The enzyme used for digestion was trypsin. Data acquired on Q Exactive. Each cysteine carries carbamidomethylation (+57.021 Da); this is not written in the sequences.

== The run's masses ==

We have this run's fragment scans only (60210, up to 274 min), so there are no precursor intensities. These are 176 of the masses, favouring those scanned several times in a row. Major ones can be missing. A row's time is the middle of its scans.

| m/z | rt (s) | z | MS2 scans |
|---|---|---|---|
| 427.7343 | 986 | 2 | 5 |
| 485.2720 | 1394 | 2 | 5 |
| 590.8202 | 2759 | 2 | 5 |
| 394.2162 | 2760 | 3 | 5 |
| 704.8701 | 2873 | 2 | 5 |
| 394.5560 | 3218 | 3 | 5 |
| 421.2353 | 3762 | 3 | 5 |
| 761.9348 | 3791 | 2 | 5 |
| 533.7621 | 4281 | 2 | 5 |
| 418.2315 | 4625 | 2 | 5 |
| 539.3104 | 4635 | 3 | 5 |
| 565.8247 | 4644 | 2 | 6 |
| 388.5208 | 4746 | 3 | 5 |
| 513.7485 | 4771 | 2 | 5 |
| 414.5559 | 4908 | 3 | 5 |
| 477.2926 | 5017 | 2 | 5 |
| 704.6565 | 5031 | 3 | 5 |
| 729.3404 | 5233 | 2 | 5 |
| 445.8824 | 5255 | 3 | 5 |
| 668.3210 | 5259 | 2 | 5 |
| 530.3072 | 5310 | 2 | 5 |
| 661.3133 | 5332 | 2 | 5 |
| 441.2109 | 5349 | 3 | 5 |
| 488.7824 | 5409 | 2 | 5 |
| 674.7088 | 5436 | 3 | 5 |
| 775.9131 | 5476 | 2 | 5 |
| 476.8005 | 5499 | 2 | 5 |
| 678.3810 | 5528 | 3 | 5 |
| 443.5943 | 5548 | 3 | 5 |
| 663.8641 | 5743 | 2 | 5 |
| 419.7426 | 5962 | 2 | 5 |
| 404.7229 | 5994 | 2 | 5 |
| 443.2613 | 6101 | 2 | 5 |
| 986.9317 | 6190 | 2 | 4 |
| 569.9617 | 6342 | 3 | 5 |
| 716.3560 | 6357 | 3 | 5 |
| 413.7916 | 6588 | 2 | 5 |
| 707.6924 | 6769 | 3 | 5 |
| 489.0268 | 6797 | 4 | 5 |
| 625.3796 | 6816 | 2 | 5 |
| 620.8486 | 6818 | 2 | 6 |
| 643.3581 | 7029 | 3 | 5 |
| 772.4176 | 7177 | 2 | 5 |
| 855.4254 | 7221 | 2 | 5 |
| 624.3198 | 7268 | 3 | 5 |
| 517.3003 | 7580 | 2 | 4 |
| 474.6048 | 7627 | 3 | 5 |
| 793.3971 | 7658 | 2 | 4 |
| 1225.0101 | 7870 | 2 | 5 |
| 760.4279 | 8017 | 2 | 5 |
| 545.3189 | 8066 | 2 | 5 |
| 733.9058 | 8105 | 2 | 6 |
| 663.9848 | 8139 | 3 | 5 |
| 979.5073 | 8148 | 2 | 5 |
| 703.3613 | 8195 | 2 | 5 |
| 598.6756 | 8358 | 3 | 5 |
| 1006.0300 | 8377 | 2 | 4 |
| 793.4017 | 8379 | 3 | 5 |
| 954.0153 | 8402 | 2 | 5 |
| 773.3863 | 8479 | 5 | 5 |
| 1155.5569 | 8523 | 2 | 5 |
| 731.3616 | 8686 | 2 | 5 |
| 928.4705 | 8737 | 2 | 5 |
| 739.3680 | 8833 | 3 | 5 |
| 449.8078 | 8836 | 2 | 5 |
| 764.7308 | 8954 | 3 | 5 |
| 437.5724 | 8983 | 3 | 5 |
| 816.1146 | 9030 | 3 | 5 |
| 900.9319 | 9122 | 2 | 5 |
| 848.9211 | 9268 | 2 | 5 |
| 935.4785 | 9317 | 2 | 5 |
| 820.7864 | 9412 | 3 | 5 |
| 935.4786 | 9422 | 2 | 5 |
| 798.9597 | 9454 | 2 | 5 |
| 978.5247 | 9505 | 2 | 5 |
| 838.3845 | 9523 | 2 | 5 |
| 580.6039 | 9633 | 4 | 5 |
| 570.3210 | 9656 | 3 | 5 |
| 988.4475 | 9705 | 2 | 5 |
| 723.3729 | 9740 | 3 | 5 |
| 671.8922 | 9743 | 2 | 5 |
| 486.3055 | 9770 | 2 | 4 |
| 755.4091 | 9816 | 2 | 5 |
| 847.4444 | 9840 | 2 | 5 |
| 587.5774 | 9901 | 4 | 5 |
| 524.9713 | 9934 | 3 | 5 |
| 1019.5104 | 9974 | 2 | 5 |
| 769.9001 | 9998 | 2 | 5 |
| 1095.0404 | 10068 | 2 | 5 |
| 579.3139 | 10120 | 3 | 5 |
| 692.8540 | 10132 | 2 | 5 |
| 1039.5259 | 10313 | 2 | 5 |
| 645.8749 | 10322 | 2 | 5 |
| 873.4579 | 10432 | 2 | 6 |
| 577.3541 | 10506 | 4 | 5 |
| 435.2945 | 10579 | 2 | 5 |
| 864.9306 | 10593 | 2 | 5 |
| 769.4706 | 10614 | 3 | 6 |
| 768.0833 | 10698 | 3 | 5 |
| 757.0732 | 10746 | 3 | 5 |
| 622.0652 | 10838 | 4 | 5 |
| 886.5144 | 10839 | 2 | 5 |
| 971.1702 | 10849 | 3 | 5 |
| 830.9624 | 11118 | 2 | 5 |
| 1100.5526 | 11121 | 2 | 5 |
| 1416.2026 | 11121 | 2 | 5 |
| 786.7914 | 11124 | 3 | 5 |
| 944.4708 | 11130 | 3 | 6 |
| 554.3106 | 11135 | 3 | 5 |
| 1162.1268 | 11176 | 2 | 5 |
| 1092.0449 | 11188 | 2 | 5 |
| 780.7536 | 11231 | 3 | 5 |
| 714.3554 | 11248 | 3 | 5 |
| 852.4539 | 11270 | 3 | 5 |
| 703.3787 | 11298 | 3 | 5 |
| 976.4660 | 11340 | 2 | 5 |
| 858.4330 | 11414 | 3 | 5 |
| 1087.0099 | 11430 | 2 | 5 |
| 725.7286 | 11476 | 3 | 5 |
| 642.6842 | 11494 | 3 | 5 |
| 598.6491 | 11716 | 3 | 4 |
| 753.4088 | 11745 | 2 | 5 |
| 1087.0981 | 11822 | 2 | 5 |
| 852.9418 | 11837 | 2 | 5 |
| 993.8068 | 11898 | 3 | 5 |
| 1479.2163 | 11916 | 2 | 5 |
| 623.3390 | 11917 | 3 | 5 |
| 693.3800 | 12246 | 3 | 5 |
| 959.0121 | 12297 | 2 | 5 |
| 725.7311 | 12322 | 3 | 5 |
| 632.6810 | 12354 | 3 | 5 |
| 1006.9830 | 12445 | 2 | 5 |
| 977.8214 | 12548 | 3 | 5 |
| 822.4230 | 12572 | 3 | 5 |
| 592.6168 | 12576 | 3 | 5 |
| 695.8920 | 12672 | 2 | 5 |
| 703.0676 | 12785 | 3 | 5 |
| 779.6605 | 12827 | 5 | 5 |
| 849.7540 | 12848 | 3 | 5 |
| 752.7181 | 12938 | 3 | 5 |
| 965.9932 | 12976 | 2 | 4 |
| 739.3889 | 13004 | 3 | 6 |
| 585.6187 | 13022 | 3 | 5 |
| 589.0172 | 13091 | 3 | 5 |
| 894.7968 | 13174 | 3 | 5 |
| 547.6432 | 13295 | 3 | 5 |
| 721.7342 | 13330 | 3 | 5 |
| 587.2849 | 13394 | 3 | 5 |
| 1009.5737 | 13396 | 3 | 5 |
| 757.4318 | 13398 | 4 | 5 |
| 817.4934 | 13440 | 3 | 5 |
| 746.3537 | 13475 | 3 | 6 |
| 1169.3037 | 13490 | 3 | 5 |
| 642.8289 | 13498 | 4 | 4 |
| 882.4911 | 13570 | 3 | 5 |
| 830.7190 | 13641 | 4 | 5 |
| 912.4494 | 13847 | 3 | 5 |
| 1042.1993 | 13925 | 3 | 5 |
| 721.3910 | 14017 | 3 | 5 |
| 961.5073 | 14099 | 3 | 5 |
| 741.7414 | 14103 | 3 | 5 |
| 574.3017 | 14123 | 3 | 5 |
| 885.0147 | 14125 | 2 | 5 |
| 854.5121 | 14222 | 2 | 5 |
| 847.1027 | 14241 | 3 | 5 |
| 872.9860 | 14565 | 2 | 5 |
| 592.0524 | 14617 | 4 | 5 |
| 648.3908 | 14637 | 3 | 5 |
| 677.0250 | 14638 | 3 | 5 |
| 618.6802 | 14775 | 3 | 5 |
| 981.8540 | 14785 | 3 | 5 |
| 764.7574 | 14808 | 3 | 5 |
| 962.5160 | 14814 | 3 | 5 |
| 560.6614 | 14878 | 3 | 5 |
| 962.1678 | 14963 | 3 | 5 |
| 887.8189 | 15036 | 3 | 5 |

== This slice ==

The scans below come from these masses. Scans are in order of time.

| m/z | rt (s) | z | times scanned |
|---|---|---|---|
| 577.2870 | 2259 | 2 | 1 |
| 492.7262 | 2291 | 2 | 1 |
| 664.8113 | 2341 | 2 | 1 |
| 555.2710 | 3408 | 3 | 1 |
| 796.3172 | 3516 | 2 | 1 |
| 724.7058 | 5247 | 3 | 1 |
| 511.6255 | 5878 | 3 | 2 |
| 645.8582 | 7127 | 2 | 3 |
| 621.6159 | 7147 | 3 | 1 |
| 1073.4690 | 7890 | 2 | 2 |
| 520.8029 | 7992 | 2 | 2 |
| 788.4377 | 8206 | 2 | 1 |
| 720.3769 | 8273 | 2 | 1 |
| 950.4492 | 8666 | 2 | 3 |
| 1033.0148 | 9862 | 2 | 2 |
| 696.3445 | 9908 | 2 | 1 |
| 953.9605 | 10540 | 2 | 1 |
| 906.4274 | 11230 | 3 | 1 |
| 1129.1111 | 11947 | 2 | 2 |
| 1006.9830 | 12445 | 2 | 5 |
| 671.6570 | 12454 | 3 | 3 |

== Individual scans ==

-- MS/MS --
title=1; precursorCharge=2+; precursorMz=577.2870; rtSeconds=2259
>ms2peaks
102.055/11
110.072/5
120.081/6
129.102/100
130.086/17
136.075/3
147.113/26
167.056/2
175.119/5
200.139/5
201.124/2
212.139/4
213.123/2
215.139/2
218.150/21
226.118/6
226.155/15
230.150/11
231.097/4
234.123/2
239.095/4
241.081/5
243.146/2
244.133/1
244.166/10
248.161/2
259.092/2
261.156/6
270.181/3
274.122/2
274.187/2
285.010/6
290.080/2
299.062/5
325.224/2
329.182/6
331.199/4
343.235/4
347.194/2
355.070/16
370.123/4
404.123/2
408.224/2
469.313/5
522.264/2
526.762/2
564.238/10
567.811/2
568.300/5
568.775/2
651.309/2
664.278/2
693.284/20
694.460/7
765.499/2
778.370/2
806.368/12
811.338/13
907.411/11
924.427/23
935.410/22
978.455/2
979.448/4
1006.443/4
Rank 1: TKLCENFNK, 99%
Peak assignments: 129.102 y1-18 | 147.113 y1 | 924.427 y7 | 130.086 y1-17 | 811.338 y6 | 102.055 imm E | 230.150 b2 | 120.081 imm F | 261.156 y2 | 343.235 b3 | 212.139 b2-18 | 526.762 y8(2+) | 522.264 y4 | 213.123 b2-17 | 651.309 y5 | 568.775 parent-17(2+) | 404.123 int CEN | 325.224 b3-18 | 408.224 y3 | 243.146 y2-18 | 244.133 y2-17

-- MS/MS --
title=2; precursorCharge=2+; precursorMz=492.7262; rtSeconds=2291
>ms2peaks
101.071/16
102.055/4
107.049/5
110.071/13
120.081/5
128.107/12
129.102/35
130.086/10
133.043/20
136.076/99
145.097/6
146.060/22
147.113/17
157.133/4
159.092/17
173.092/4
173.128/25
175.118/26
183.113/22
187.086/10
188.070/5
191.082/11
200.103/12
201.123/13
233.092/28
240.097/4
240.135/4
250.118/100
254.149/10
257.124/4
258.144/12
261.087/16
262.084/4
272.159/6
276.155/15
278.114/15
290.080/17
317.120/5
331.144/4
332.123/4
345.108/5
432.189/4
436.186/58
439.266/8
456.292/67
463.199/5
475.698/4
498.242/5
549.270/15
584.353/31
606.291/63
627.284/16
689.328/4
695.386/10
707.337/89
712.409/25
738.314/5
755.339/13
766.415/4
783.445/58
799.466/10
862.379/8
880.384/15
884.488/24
Rank 1: not identified

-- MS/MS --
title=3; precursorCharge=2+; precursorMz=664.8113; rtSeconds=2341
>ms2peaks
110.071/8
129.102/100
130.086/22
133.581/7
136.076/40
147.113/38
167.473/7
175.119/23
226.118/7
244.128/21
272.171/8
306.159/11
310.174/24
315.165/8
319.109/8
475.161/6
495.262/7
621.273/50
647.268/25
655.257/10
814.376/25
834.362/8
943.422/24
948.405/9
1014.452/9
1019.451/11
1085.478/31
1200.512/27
Rank 1: KDAAESTMNAYK, 99%
Peak assignments: 129.102 y1-18 | 136.076 imm Y | 147.113 y1 | 1085.478 y10 | 1200.512 y11 | 814.376 y7 | 310.174 y2 | 943.422 y8 | 130.086 y1-17 | 244.128 b2 | 1019.451 b10 | 948.405 b9 | 1014.452 y9 | 834.362 b8 | 315.165 b3 | 226.118 b2-18 | 495.262 y4

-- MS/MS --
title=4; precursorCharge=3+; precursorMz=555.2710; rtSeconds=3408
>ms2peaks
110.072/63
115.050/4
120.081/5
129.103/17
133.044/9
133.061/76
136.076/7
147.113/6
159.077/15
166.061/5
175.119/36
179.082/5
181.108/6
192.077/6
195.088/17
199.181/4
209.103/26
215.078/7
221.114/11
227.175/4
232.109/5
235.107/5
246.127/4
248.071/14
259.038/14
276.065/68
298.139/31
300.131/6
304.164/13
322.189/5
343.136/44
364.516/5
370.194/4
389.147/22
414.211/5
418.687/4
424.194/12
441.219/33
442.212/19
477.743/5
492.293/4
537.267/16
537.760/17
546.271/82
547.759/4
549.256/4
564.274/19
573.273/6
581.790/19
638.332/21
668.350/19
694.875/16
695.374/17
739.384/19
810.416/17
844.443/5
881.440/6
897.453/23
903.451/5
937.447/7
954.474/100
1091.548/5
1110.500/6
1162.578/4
Rank 1: DCLIAHGASANLHER, 99%
Peak assignments: 954.474 y9 | 546.271 y10(2+) | 276.065 b2 | 110.072 imm H | 175.119 y1 | 441.219 y3 | 209.103 int AH | 897.453 y8 | 389.147 b3 | 638.332 y12(2+) | 581.790 y11(2+) | 739.384 y6 | 668.350 y5 | 195.088 int HG | 695.374 y13(2+) iso1 | 537.760 y10-17(2+) | 537.267 y10-18(2+) | 694.875 y13(2+) | 159.077 int AS | 248.071 a2 | 304.164 y2 | 424.194 y3-17 | 221.114 y3(2+) | 133.044 imm C(cam) | 937.447 y9-17 | 573.273 b5 | 1110.500 b11 | 181.108 int AH-28 | 1091.548 y10 | 322.189 int IAH | 477.743 y9(2+) | 370.194 y6(2+) | 199.181 int LI-28 | 1162.578 y11 | 227.175 int LI

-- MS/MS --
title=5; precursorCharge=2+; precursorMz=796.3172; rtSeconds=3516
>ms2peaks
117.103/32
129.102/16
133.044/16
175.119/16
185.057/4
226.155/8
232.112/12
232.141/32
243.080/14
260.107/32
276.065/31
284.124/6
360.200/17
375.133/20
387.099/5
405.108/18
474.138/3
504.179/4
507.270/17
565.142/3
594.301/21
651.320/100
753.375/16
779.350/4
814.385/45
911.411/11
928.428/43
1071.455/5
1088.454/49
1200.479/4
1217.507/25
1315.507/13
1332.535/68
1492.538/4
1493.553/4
Rank 1: VCDECNYGSFQGR, 99%
Peak assignments: 651.320 y6 | 1332.535 y11 | 1088.454 y9 | 814.385 y7 | 928.428 y8 | 232.141 y2 | 260.107 b2 | 276.065 int CD | 1217.507 y10 | 594.301 y5 | 375.133 b3 | 405.108 int CDE | 360.200 y3 | 507.270 y4 | 175.119 y1 | 133.044 imm C(cam) | 1315.507 y11-17 | 232.112 a2 | 911.411 y8-17 | 387.099 int CDE-18 | 504.179 b4 | 1200.479 y10-17 | 565.142 int CDEC

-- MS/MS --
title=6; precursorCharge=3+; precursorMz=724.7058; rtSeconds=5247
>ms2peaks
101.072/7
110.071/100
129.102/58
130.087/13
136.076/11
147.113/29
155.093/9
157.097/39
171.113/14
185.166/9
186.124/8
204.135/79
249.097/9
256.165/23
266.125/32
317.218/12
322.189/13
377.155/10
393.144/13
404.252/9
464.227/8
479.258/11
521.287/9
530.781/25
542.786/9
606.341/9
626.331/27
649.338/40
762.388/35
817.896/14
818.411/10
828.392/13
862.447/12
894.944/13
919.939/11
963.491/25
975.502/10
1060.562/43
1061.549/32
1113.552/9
Rank 1: (+43.01)-LVQHQPTQHPTSEELSIGK, 90%
Peak assignments: 110.071 imm H | 204.135 y2 | 129.102 a1 | 1060.562 y10 | 649.338 b5 | 157.097 b1 | 762.388 y14(2+) | 266.125 int QH | 147.113 y1 | 963.491 y9 | 530.781 y10(2+) | 256.165 b2 | 817.896 y15-17(2+) | 171.113 int IG | 130.087 y1-17 | 828.392 b14(2+) | 894.944 y16(2+) | 862.447 y8 | 317.218 y3 | 919.939 b16-17(2+) | 975.502 b8 | 404.252 y4 | 521.287 b4 | 464.227 int HQPT | 186.124 y2-18 | 101.072 imm Q

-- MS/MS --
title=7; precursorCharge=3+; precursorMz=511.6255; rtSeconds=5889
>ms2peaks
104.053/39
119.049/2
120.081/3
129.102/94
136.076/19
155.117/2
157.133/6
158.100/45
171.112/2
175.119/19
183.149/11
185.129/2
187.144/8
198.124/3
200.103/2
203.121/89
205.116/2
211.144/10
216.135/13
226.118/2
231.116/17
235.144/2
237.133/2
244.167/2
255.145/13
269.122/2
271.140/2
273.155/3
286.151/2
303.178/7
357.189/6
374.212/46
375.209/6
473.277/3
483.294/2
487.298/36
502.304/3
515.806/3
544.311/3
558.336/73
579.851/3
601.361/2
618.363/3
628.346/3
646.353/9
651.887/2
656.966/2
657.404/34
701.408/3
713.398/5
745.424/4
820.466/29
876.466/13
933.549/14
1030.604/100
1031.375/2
Rank 1: MVGSKPLYVALAQR, 99%
Peak assignments: 1030.604 y9 | 203.121 a2 | 558.336 y5 | 374.212 y3 | 104.053 imm M | 487.298 y4 | 657.404 y6 | 820.466 y7 | 136.076 imm Y | 175.119 y1 | 231.116 b2 | 933.549 y8 | 216.135 int SK | 876.466 b8 | 255.145 int GSK-18 | 183.149 int PL-28 | 211.144 int PL | 303.178 y2 | 157.133 int AL-28 | 357.189 y3-17 | 713.398 b7 | 273.155 int GSK | 198.124 int SK-18 | 502.304 int KPLY | 544.311 int PLYVA | 701.408 y13(2+) | 473.277 int PLYV | 515.806 y9(2+) | 579.851 y10(2+) | 171.112 int VA | 286.151 y2-17 | 185.129 int AL | 200.103 int AQ

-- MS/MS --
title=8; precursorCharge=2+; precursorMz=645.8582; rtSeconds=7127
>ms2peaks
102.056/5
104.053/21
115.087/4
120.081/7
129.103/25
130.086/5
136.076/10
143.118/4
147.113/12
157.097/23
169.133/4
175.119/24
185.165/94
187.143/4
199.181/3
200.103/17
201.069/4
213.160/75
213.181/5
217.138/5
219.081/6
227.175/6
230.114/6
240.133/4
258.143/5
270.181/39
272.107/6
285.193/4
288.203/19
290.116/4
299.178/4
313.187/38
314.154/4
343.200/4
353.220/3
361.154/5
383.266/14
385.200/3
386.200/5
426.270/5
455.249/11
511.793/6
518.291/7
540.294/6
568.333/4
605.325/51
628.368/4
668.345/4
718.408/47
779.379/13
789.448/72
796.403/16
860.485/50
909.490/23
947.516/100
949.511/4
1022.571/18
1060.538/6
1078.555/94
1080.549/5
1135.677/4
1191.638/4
Rank 1: VLMSAALSTELR, 99%
Peak assignments: 947.516 y9 | 185.165 a2 | 1078.555 y10 | 213.160 b2 | 789.448 y7 | 605.325 y5 | 860.485 y8 | 718.408 y6 | 175.119 y1 | 104.053 imm M | 288.203 y2 | 518.291 y4 | 219.081 int MS | 272.107 int MSA-18 | 1060.538 y10-18 | 230.114 int SAA | 102.056 imm E | 361.154 int MSAA | 1191.638 y11 | 343.200 int SAAL | 290.116 int MSA | 201.069 int MS-18

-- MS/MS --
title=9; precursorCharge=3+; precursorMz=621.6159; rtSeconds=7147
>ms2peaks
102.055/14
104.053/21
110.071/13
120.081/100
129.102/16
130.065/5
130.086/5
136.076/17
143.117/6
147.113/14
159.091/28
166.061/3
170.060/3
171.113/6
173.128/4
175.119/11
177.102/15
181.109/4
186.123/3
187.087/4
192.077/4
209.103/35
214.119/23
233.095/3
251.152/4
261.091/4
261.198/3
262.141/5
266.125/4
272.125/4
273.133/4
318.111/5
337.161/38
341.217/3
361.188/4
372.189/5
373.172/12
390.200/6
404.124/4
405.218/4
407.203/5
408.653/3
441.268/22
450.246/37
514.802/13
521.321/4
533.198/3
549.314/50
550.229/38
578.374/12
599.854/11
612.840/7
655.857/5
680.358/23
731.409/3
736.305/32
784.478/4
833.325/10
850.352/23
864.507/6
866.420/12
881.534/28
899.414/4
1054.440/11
Rank 1: AHQLVMEGFNWCQDK, 99%
Peak assignments: 120.081 imm F | 549.314 b5 | 337.161 b3 | 550.229 y4 | 450.246 b4 | 209.103 b2 | 736.305 y5 | 159.091 imm W | 850.352 y6 | 680.358 b6 | 104.053 imm M | 129.102 y1-18 | 102.055 imm E | 147.113 y1 | 110.071 imm H | 866.420 b8 | 373.172 y3-17 | 1054.440 y8 | 833.325 y6-17 | 390.200 y3 | 130.086 y1-17 | 262.141 y2 | 372.189 y3-18 | 318.111 int MEG | 187.087 y3-17(2+) | 404.124 int CQD | 261.091 int ME | 521.321 a5 | 266.125 int HQ | 181.109 a2 | 341.217 int QLV | 533.198 y4-17 | 233.095 int ME-28

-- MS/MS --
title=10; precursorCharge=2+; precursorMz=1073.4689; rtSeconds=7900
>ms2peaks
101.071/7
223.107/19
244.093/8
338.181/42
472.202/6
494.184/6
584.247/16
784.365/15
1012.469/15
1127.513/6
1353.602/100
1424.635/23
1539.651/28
Rank 1: SYQDLDAPEDEVTVMDYR, 99%
Peak assignments: 1353.602 y11 | 338.181 y2 | 1539.651 y13 | 1424.635 y12 | 223.107 a2 | 584.247 y4 | 1012.469 y8 | 784.365 y6 | 244.093 int QD | 101.071 imm Q | 1127.513 y9 | 472.202 int QDLD | 494.184 b4

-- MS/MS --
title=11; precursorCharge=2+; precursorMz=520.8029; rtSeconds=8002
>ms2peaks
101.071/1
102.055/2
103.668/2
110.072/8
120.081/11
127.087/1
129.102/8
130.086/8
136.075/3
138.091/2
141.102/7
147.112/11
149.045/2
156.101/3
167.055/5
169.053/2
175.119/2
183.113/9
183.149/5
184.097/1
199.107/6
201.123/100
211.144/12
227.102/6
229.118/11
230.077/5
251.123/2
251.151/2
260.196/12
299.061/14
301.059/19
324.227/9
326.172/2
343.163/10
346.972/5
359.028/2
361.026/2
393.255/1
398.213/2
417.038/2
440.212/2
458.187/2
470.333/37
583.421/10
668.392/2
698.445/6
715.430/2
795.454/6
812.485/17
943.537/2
Rank 1: DLNDLPLLK, 99%
Peak assignments: 201.123 a2 | 470.333 y4 | 812.485 y7 | 260.196 y2 | 211.144 int LP | 147.112 y1 | 229.118 b2 | 343.163 b3 | 583.421 y5 | 324.227 int LPL | 129.102 y1-18 | 130.086 y1-17 | 795.454 y7-17 | 698.445 y6 | 183.149 int LP-28 | 230.077 int ND | 440.212 int NDLP | 326.172 int DLP | 458.187 b4

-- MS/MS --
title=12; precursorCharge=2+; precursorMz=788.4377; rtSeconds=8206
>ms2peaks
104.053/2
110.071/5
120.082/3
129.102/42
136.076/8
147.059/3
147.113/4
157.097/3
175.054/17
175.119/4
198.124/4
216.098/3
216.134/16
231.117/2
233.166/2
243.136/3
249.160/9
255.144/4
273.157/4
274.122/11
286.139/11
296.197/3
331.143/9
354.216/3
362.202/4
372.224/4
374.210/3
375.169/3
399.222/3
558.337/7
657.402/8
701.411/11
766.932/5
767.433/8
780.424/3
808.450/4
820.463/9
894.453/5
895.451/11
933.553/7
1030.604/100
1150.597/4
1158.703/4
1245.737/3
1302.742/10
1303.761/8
Compared with scan 7, this peptide measures about 43.01 Da heavier. Recurring here: scan 7's y1, y3, y5, y6, y7, y8, y9 and y13(2+). Shifted by that mass: that scan's b2 to 274.122.
Rank 1: (+43.01)-MVGSKPLYVALAQR, 90%
Peak assignments: 1030.604 y9 | 129.102 int VG-28 | 175.054 b1 | 216.134 int SK | 274.122 b2 | 701.411 y13(2+) | 1302.742 y12 | 331.143 b3 | 820.463 y7 | 136.076 imm Y | 657.402 y6 | 558.337 y5 | 933.553 y8 | 198.124 int SK-18 | 175.119 y1 | 273.157 int GSK | 1158.703 y10 | 372.224 int VGSK | 255.144 int GSK-18 | 157.097 int VG | 1245.737 y11 | 374.210 y3 | 147.059 a1 | 104.053 imm M

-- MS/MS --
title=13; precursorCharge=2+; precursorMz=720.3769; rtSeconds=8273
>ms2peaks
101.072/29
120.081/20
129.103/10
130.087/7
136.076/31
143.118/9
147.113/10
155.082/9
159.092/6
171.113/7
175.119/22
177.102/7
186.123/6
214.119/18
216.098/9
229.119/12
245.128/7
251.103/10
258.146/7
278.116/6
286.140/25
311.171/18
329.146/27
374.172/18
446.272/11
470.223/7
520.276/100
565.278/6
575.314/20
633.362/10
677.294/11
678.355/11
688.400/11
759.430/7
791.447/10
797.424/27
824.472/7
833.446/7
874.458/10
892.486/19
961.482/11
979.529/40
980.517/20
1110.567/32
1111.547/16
Rank 1: LSQMSTILNFER picked at isotope +1, 99%
Peak assignments: 979.529 y8 | 1110.567 y9 | 101.072 imm Q | 175.119 y1 | 120.081 imm F | 892.486 y7 | 311.171 b3-18 | 678.355 y5 | 791.447 y6 | 874.458 b8 | 565.278 y4

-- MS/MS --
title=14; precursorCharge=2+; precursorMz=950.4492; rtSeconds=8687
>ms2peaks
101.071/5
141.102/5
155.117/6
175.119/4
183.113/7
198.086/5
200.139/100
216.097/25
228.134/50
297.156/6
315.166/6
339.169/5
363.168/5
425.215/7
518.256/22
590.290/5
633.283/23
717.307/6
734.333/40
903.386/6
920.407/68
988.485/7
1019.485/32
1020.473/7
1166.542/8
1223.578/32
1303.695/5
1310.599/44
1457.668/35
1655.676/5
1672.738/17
Rank 1: NISQFSGFVWTDNQEK, 99%
Peak assignments: 200.139 a2 | 920.407 y7 | 228.134 b2 | 1310.599 y11 | 1457.668 y12 | 1223.578 y10 | 1019.485 y8 | 216.097 int SQ | 633.283 y5 | 518.256 y4 | 1672.738 y14 | 425.215 b4-18 | 297.156 b3-18 | 315.166 b3 | 903.386 y7-17 | 590.290 b5 | 101.071 imm Q | 363.168 int SQF | 198.086 int SQ-18

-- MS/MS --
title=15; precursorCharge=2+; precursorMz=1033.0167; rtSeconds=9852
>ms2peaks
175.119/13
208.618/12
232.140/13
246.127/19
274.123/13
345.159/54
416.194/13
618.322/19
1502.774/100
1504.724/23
Rank 1: CLAAFPDQQGFLVGSIEGR, 90%
Peak assignments: 1502.774 y14 | 345.159 b3 | 1504.724 b14 | 618.322 y6 | 246.127 a2 | 416.194 b4 | 274.123 b2 | 232.140 y2 | 175.119 y1

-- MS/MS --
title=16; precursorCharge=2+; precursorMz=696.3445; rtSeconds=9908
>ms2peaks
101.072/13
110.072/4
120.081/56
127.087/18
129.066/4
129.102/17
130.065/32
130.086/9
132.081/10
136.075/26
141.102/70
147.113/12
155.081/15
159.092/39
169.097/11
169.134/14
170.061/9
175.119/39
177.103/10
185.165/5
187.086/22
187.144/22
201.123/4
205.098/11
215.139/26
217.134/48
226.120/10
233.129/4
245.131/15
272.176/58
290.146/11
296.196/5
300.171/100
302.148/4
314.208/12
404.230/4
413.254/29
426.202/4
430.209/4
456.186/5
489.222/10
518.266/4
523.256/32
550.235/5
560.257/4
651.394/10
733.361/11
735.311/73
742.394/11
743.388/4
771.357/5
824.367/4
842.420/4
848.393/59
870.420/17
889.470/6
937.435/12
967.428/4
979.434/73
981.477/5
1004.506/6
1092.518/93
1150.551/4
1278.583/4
Rank 1: LWLMLGQMEDR, 99%
Peak assignments: 300.171 b2 | 1092.518 y9 | 735.311 y6 | 979.434 y8 | 848.393 y7 | 272.176 a2 | 175.119 y1 | 159.092 imm W | 413.254 b3 | 245.131 int LM | 101.072 imm Q | 290.146 y2 | 430.209 int MLGQ

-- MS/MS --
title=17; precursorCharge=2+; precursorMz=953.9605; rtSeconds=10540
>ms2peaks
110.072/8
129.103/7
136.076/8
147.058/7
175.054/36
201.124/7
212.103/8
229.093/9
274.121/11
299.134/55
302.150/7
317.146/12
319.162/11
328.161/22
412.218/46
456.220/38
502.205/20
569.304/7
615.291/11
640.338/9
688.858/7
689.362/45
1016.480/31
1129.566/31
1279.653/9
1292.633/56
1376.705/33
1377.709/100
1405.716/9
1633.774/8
Rank 1: (+43.01)-MVNNIYLNFDALHGDK, 85%
Peak assignments: 1292.633 y11 | 456.220 y4 | 175.054 b1 | 1016.480 y9 | 1129.566 y10 | 328.161 int VNN | 502.205 b4 | 615.291 b5 | 319.162 y3 | 274.121 b2 | 640.338 y6 | 229.093 int NN | 1405.716 y12 | 136.076 imm Y | 1633.774 y14 | 110.072 imm H | 147.058 a1 | 129.103 y1-18 | 569.304 y5

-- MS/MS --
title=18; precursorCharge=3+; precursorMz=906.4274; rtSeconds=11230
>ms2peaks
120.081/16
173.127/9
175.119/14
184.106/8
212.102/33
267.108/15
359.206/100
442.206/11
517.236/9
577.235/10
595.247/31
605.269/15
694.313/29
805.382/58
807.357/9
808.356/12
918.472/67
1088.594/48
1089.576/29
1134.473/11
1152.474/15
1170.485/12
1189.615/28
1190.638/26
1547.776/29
Rank 1: no peptide assigned

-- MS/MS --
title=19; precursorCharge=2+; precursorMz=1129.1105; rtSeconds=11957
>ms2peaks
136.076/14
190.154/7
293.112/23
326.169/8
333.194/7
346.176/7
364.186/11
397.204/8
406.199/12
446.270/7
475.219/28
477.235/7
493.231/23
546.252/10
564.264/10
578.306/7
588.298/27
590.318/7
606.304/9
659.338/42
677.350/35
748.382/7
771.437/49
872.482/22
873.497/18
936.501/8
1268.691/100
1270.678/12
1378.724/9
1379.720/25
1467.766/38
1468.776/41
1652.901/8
Rank 1: SIYELAIAQPALDTPEVLWK, 99%
Peak assignments: 1268.691 y11 | 771.437 y6 | 659.338 b6-18 | 1468.776 b14-18 | 1467.766 y13 | 677.350 b6 | 475.219 b4-18 | 588.298 b5-18 | 1379.720 y12-17 | 493.231 b4 | 293.112 int YE | 872.482 y7 | 136.076 imm Y | 406.199 int IYE | 364.186 b3 | 606.304 b5 | 1378.724 y12-18 | 326.169 int PEV | 397.204 int PALD | 477.235 int YELA | 446.270 y3 | 346.176 b3-18 | 333.194 y2

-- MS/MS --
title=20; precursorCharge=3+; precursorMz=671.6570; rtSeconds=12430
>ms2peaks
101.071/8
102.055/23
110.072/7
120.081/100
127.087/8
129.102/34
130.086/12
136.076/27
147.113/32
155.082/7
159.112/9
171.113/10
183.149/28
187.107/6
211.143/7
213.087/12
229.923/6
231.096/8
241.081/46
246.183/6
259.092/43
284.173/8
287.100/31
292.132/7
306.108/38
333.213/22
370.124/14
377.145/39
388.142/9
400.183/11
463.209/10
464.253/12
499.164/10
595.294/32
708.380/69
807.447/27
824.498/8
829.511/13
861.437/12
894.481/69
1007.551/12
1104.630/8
Rank 1: EEEEFSTGPLSVLMMSVK, 99%
Peak assignments: 120.081 imm F | 708.380 y6 | 894.481 y8 | 241.081 b2-18 | 259.092 b2 | 129.102 y1-18 | 595.294 y5 | 147.113 y1 | 183.149 int PL-28 | 807.447 y7 | 102.055 a1 | 333.213 y3 | 370.124 b3-18 | 464.253 y4 | 130.086 y1-17 | 1007.551 y9 | 499.164 b4-18 | 159.112 int SV-28 | 127.087 int GP-28 | 1104.630 y10 | 231.096 a2 | 211.143 int PL | 155.082 int GP | 187.107 int SV | 246.183 y2

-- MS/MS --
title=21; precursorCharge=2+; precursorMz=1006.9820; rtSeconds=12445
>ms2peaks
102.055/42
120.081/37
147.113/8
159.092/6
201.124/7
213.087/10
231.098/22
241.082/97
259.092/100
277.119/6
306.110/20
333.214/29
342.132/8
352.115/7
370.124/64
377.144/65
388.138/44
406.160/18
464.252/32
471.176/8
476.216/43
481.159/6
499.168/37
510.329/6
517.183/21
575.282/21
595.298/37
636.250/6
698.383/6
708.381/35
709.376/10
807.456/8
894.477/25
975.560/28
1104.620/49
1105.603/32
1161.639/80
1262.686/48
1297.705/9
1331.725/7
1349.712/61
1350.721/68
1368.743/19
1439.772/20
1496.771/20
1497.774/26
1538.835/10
Same neutral mass as scan 20, in a different charge state and at about the same time. Shared peaks include scan 20's y1, y3, y4, y5, y6, y7, y8 and y10.
Rank 1: EEEEFSTGPLSVLMMSVK, 99%
Peak assignments: 259.092 b2 | 241.082 b2-18 | 1161.639 y11 | 1350.721 y13 iso1 | 370.124 b3-18 | 1349.712 y13 | 1104.620 y10 | 1262.686 y12 | 388.138 b3 | 102.055 a1 | 499.168 b4-18 | 595.298 y5 | 120.081 imm F | 708.381 y6 | 464.252 y4 | 333.214 y3 | 1497.774 y14 iso1 | 894.477 y8 | 231.098 a2 | 517.183 b4 | 1496.771 y14 | 406.160 int EEF | 807.456 y7 | 147.113 y1 | 1331.725 y13-18 | 201.124 int LS | 277.119 int EF | 510.329 int PLSVL

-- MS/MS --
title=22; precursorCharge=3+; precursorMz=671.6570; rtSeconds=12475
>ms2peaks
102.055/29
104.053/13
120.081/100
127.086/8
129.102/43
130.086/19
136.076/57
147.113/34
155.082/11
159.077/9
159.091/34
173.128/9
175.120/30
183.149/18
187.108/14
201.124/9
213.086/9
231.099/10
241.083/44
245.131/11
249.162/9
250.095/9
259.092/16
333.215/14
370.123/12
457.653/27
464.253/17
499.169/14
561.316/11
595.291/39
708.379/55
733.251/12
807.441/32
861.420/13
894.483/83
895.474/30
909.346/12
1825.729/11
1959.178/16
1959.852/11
The same precursor as scan 20. Shared peaks include scan 20's b2, y1, y3, y4, y5, y6, y7 and y8.
Rank 1: EEEEFSTGPLSVLMMSVK, 99%
Peak assignments: 120.081 imm F | 894.483 y8 | 708.379 y6 | 241.083 b2-18 | 129.102 y1-18 | 595.291 y5 | 147.113 y1 | 807.441 y7 | 102.055 a1 | 130.086 y1-17 | 464.253 y4 | 259.092 b2 | 187.108 int SV | 499.169 b4-18 | 333.215 y3 | 104.053 imm M | 370.123 b3-18 | 909.346 b8 | 155.082 int GP | 245.131 int LM | 231.099 a2 | 173.128 int LS-28 | 201.124 int LS | 159.077 int TG | 127.086 int GP-28

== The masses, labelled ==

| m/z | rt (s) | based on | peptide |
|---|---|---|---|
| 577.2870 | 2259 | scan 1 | TKLCENFNK |
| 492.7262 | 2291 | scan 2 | unassigned |
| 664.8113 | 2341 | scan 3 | KDAAESTMNAYK |
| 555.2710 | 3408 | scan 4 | DCLIAHGASANLHER |
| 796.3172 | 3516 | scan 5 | VCDECNYGSFQGR |
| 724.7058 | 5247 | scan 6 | (+43.01)-LVQHQPTQHPTSEELSIGK |
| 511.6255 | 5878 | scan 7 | MVGSKPLYVALAQR |
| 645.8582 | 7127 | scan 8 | VLMSAALSTELR |
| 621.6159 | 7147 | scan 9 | AHQLVMEGFNWCQDK |
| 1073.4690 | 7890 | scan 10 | SYQDLDAPEDEVTVMDYR |
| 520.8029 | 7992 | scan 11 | DLNDLPLLK |
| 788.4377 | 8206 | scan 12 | (+43.01)-MVGSKPLYVALAQR |
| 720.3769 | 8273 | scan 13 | LSQMSTILNFER picked at isotope +1 |
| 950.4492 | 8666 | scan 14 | NISQFSGFVWTDNQEK |
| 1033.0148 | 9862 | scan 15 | CLAAFPDQQGFLVGSIEGR |
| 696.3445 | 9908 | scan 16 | LWLMLGQMEDR |
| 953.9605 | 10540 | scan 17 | (+43.01)-MVNNIYLNFDALHGDK |
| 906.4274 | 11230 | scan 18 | unassigned |
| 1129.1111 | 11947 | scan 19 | SIYELAIAQPALDTPEVLWK |
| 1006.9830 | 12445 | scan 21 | EEEEFSTGPLSVLMMSVK |
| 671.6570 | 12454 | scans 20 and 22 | EEEEFSTGPLSVLMMSVK |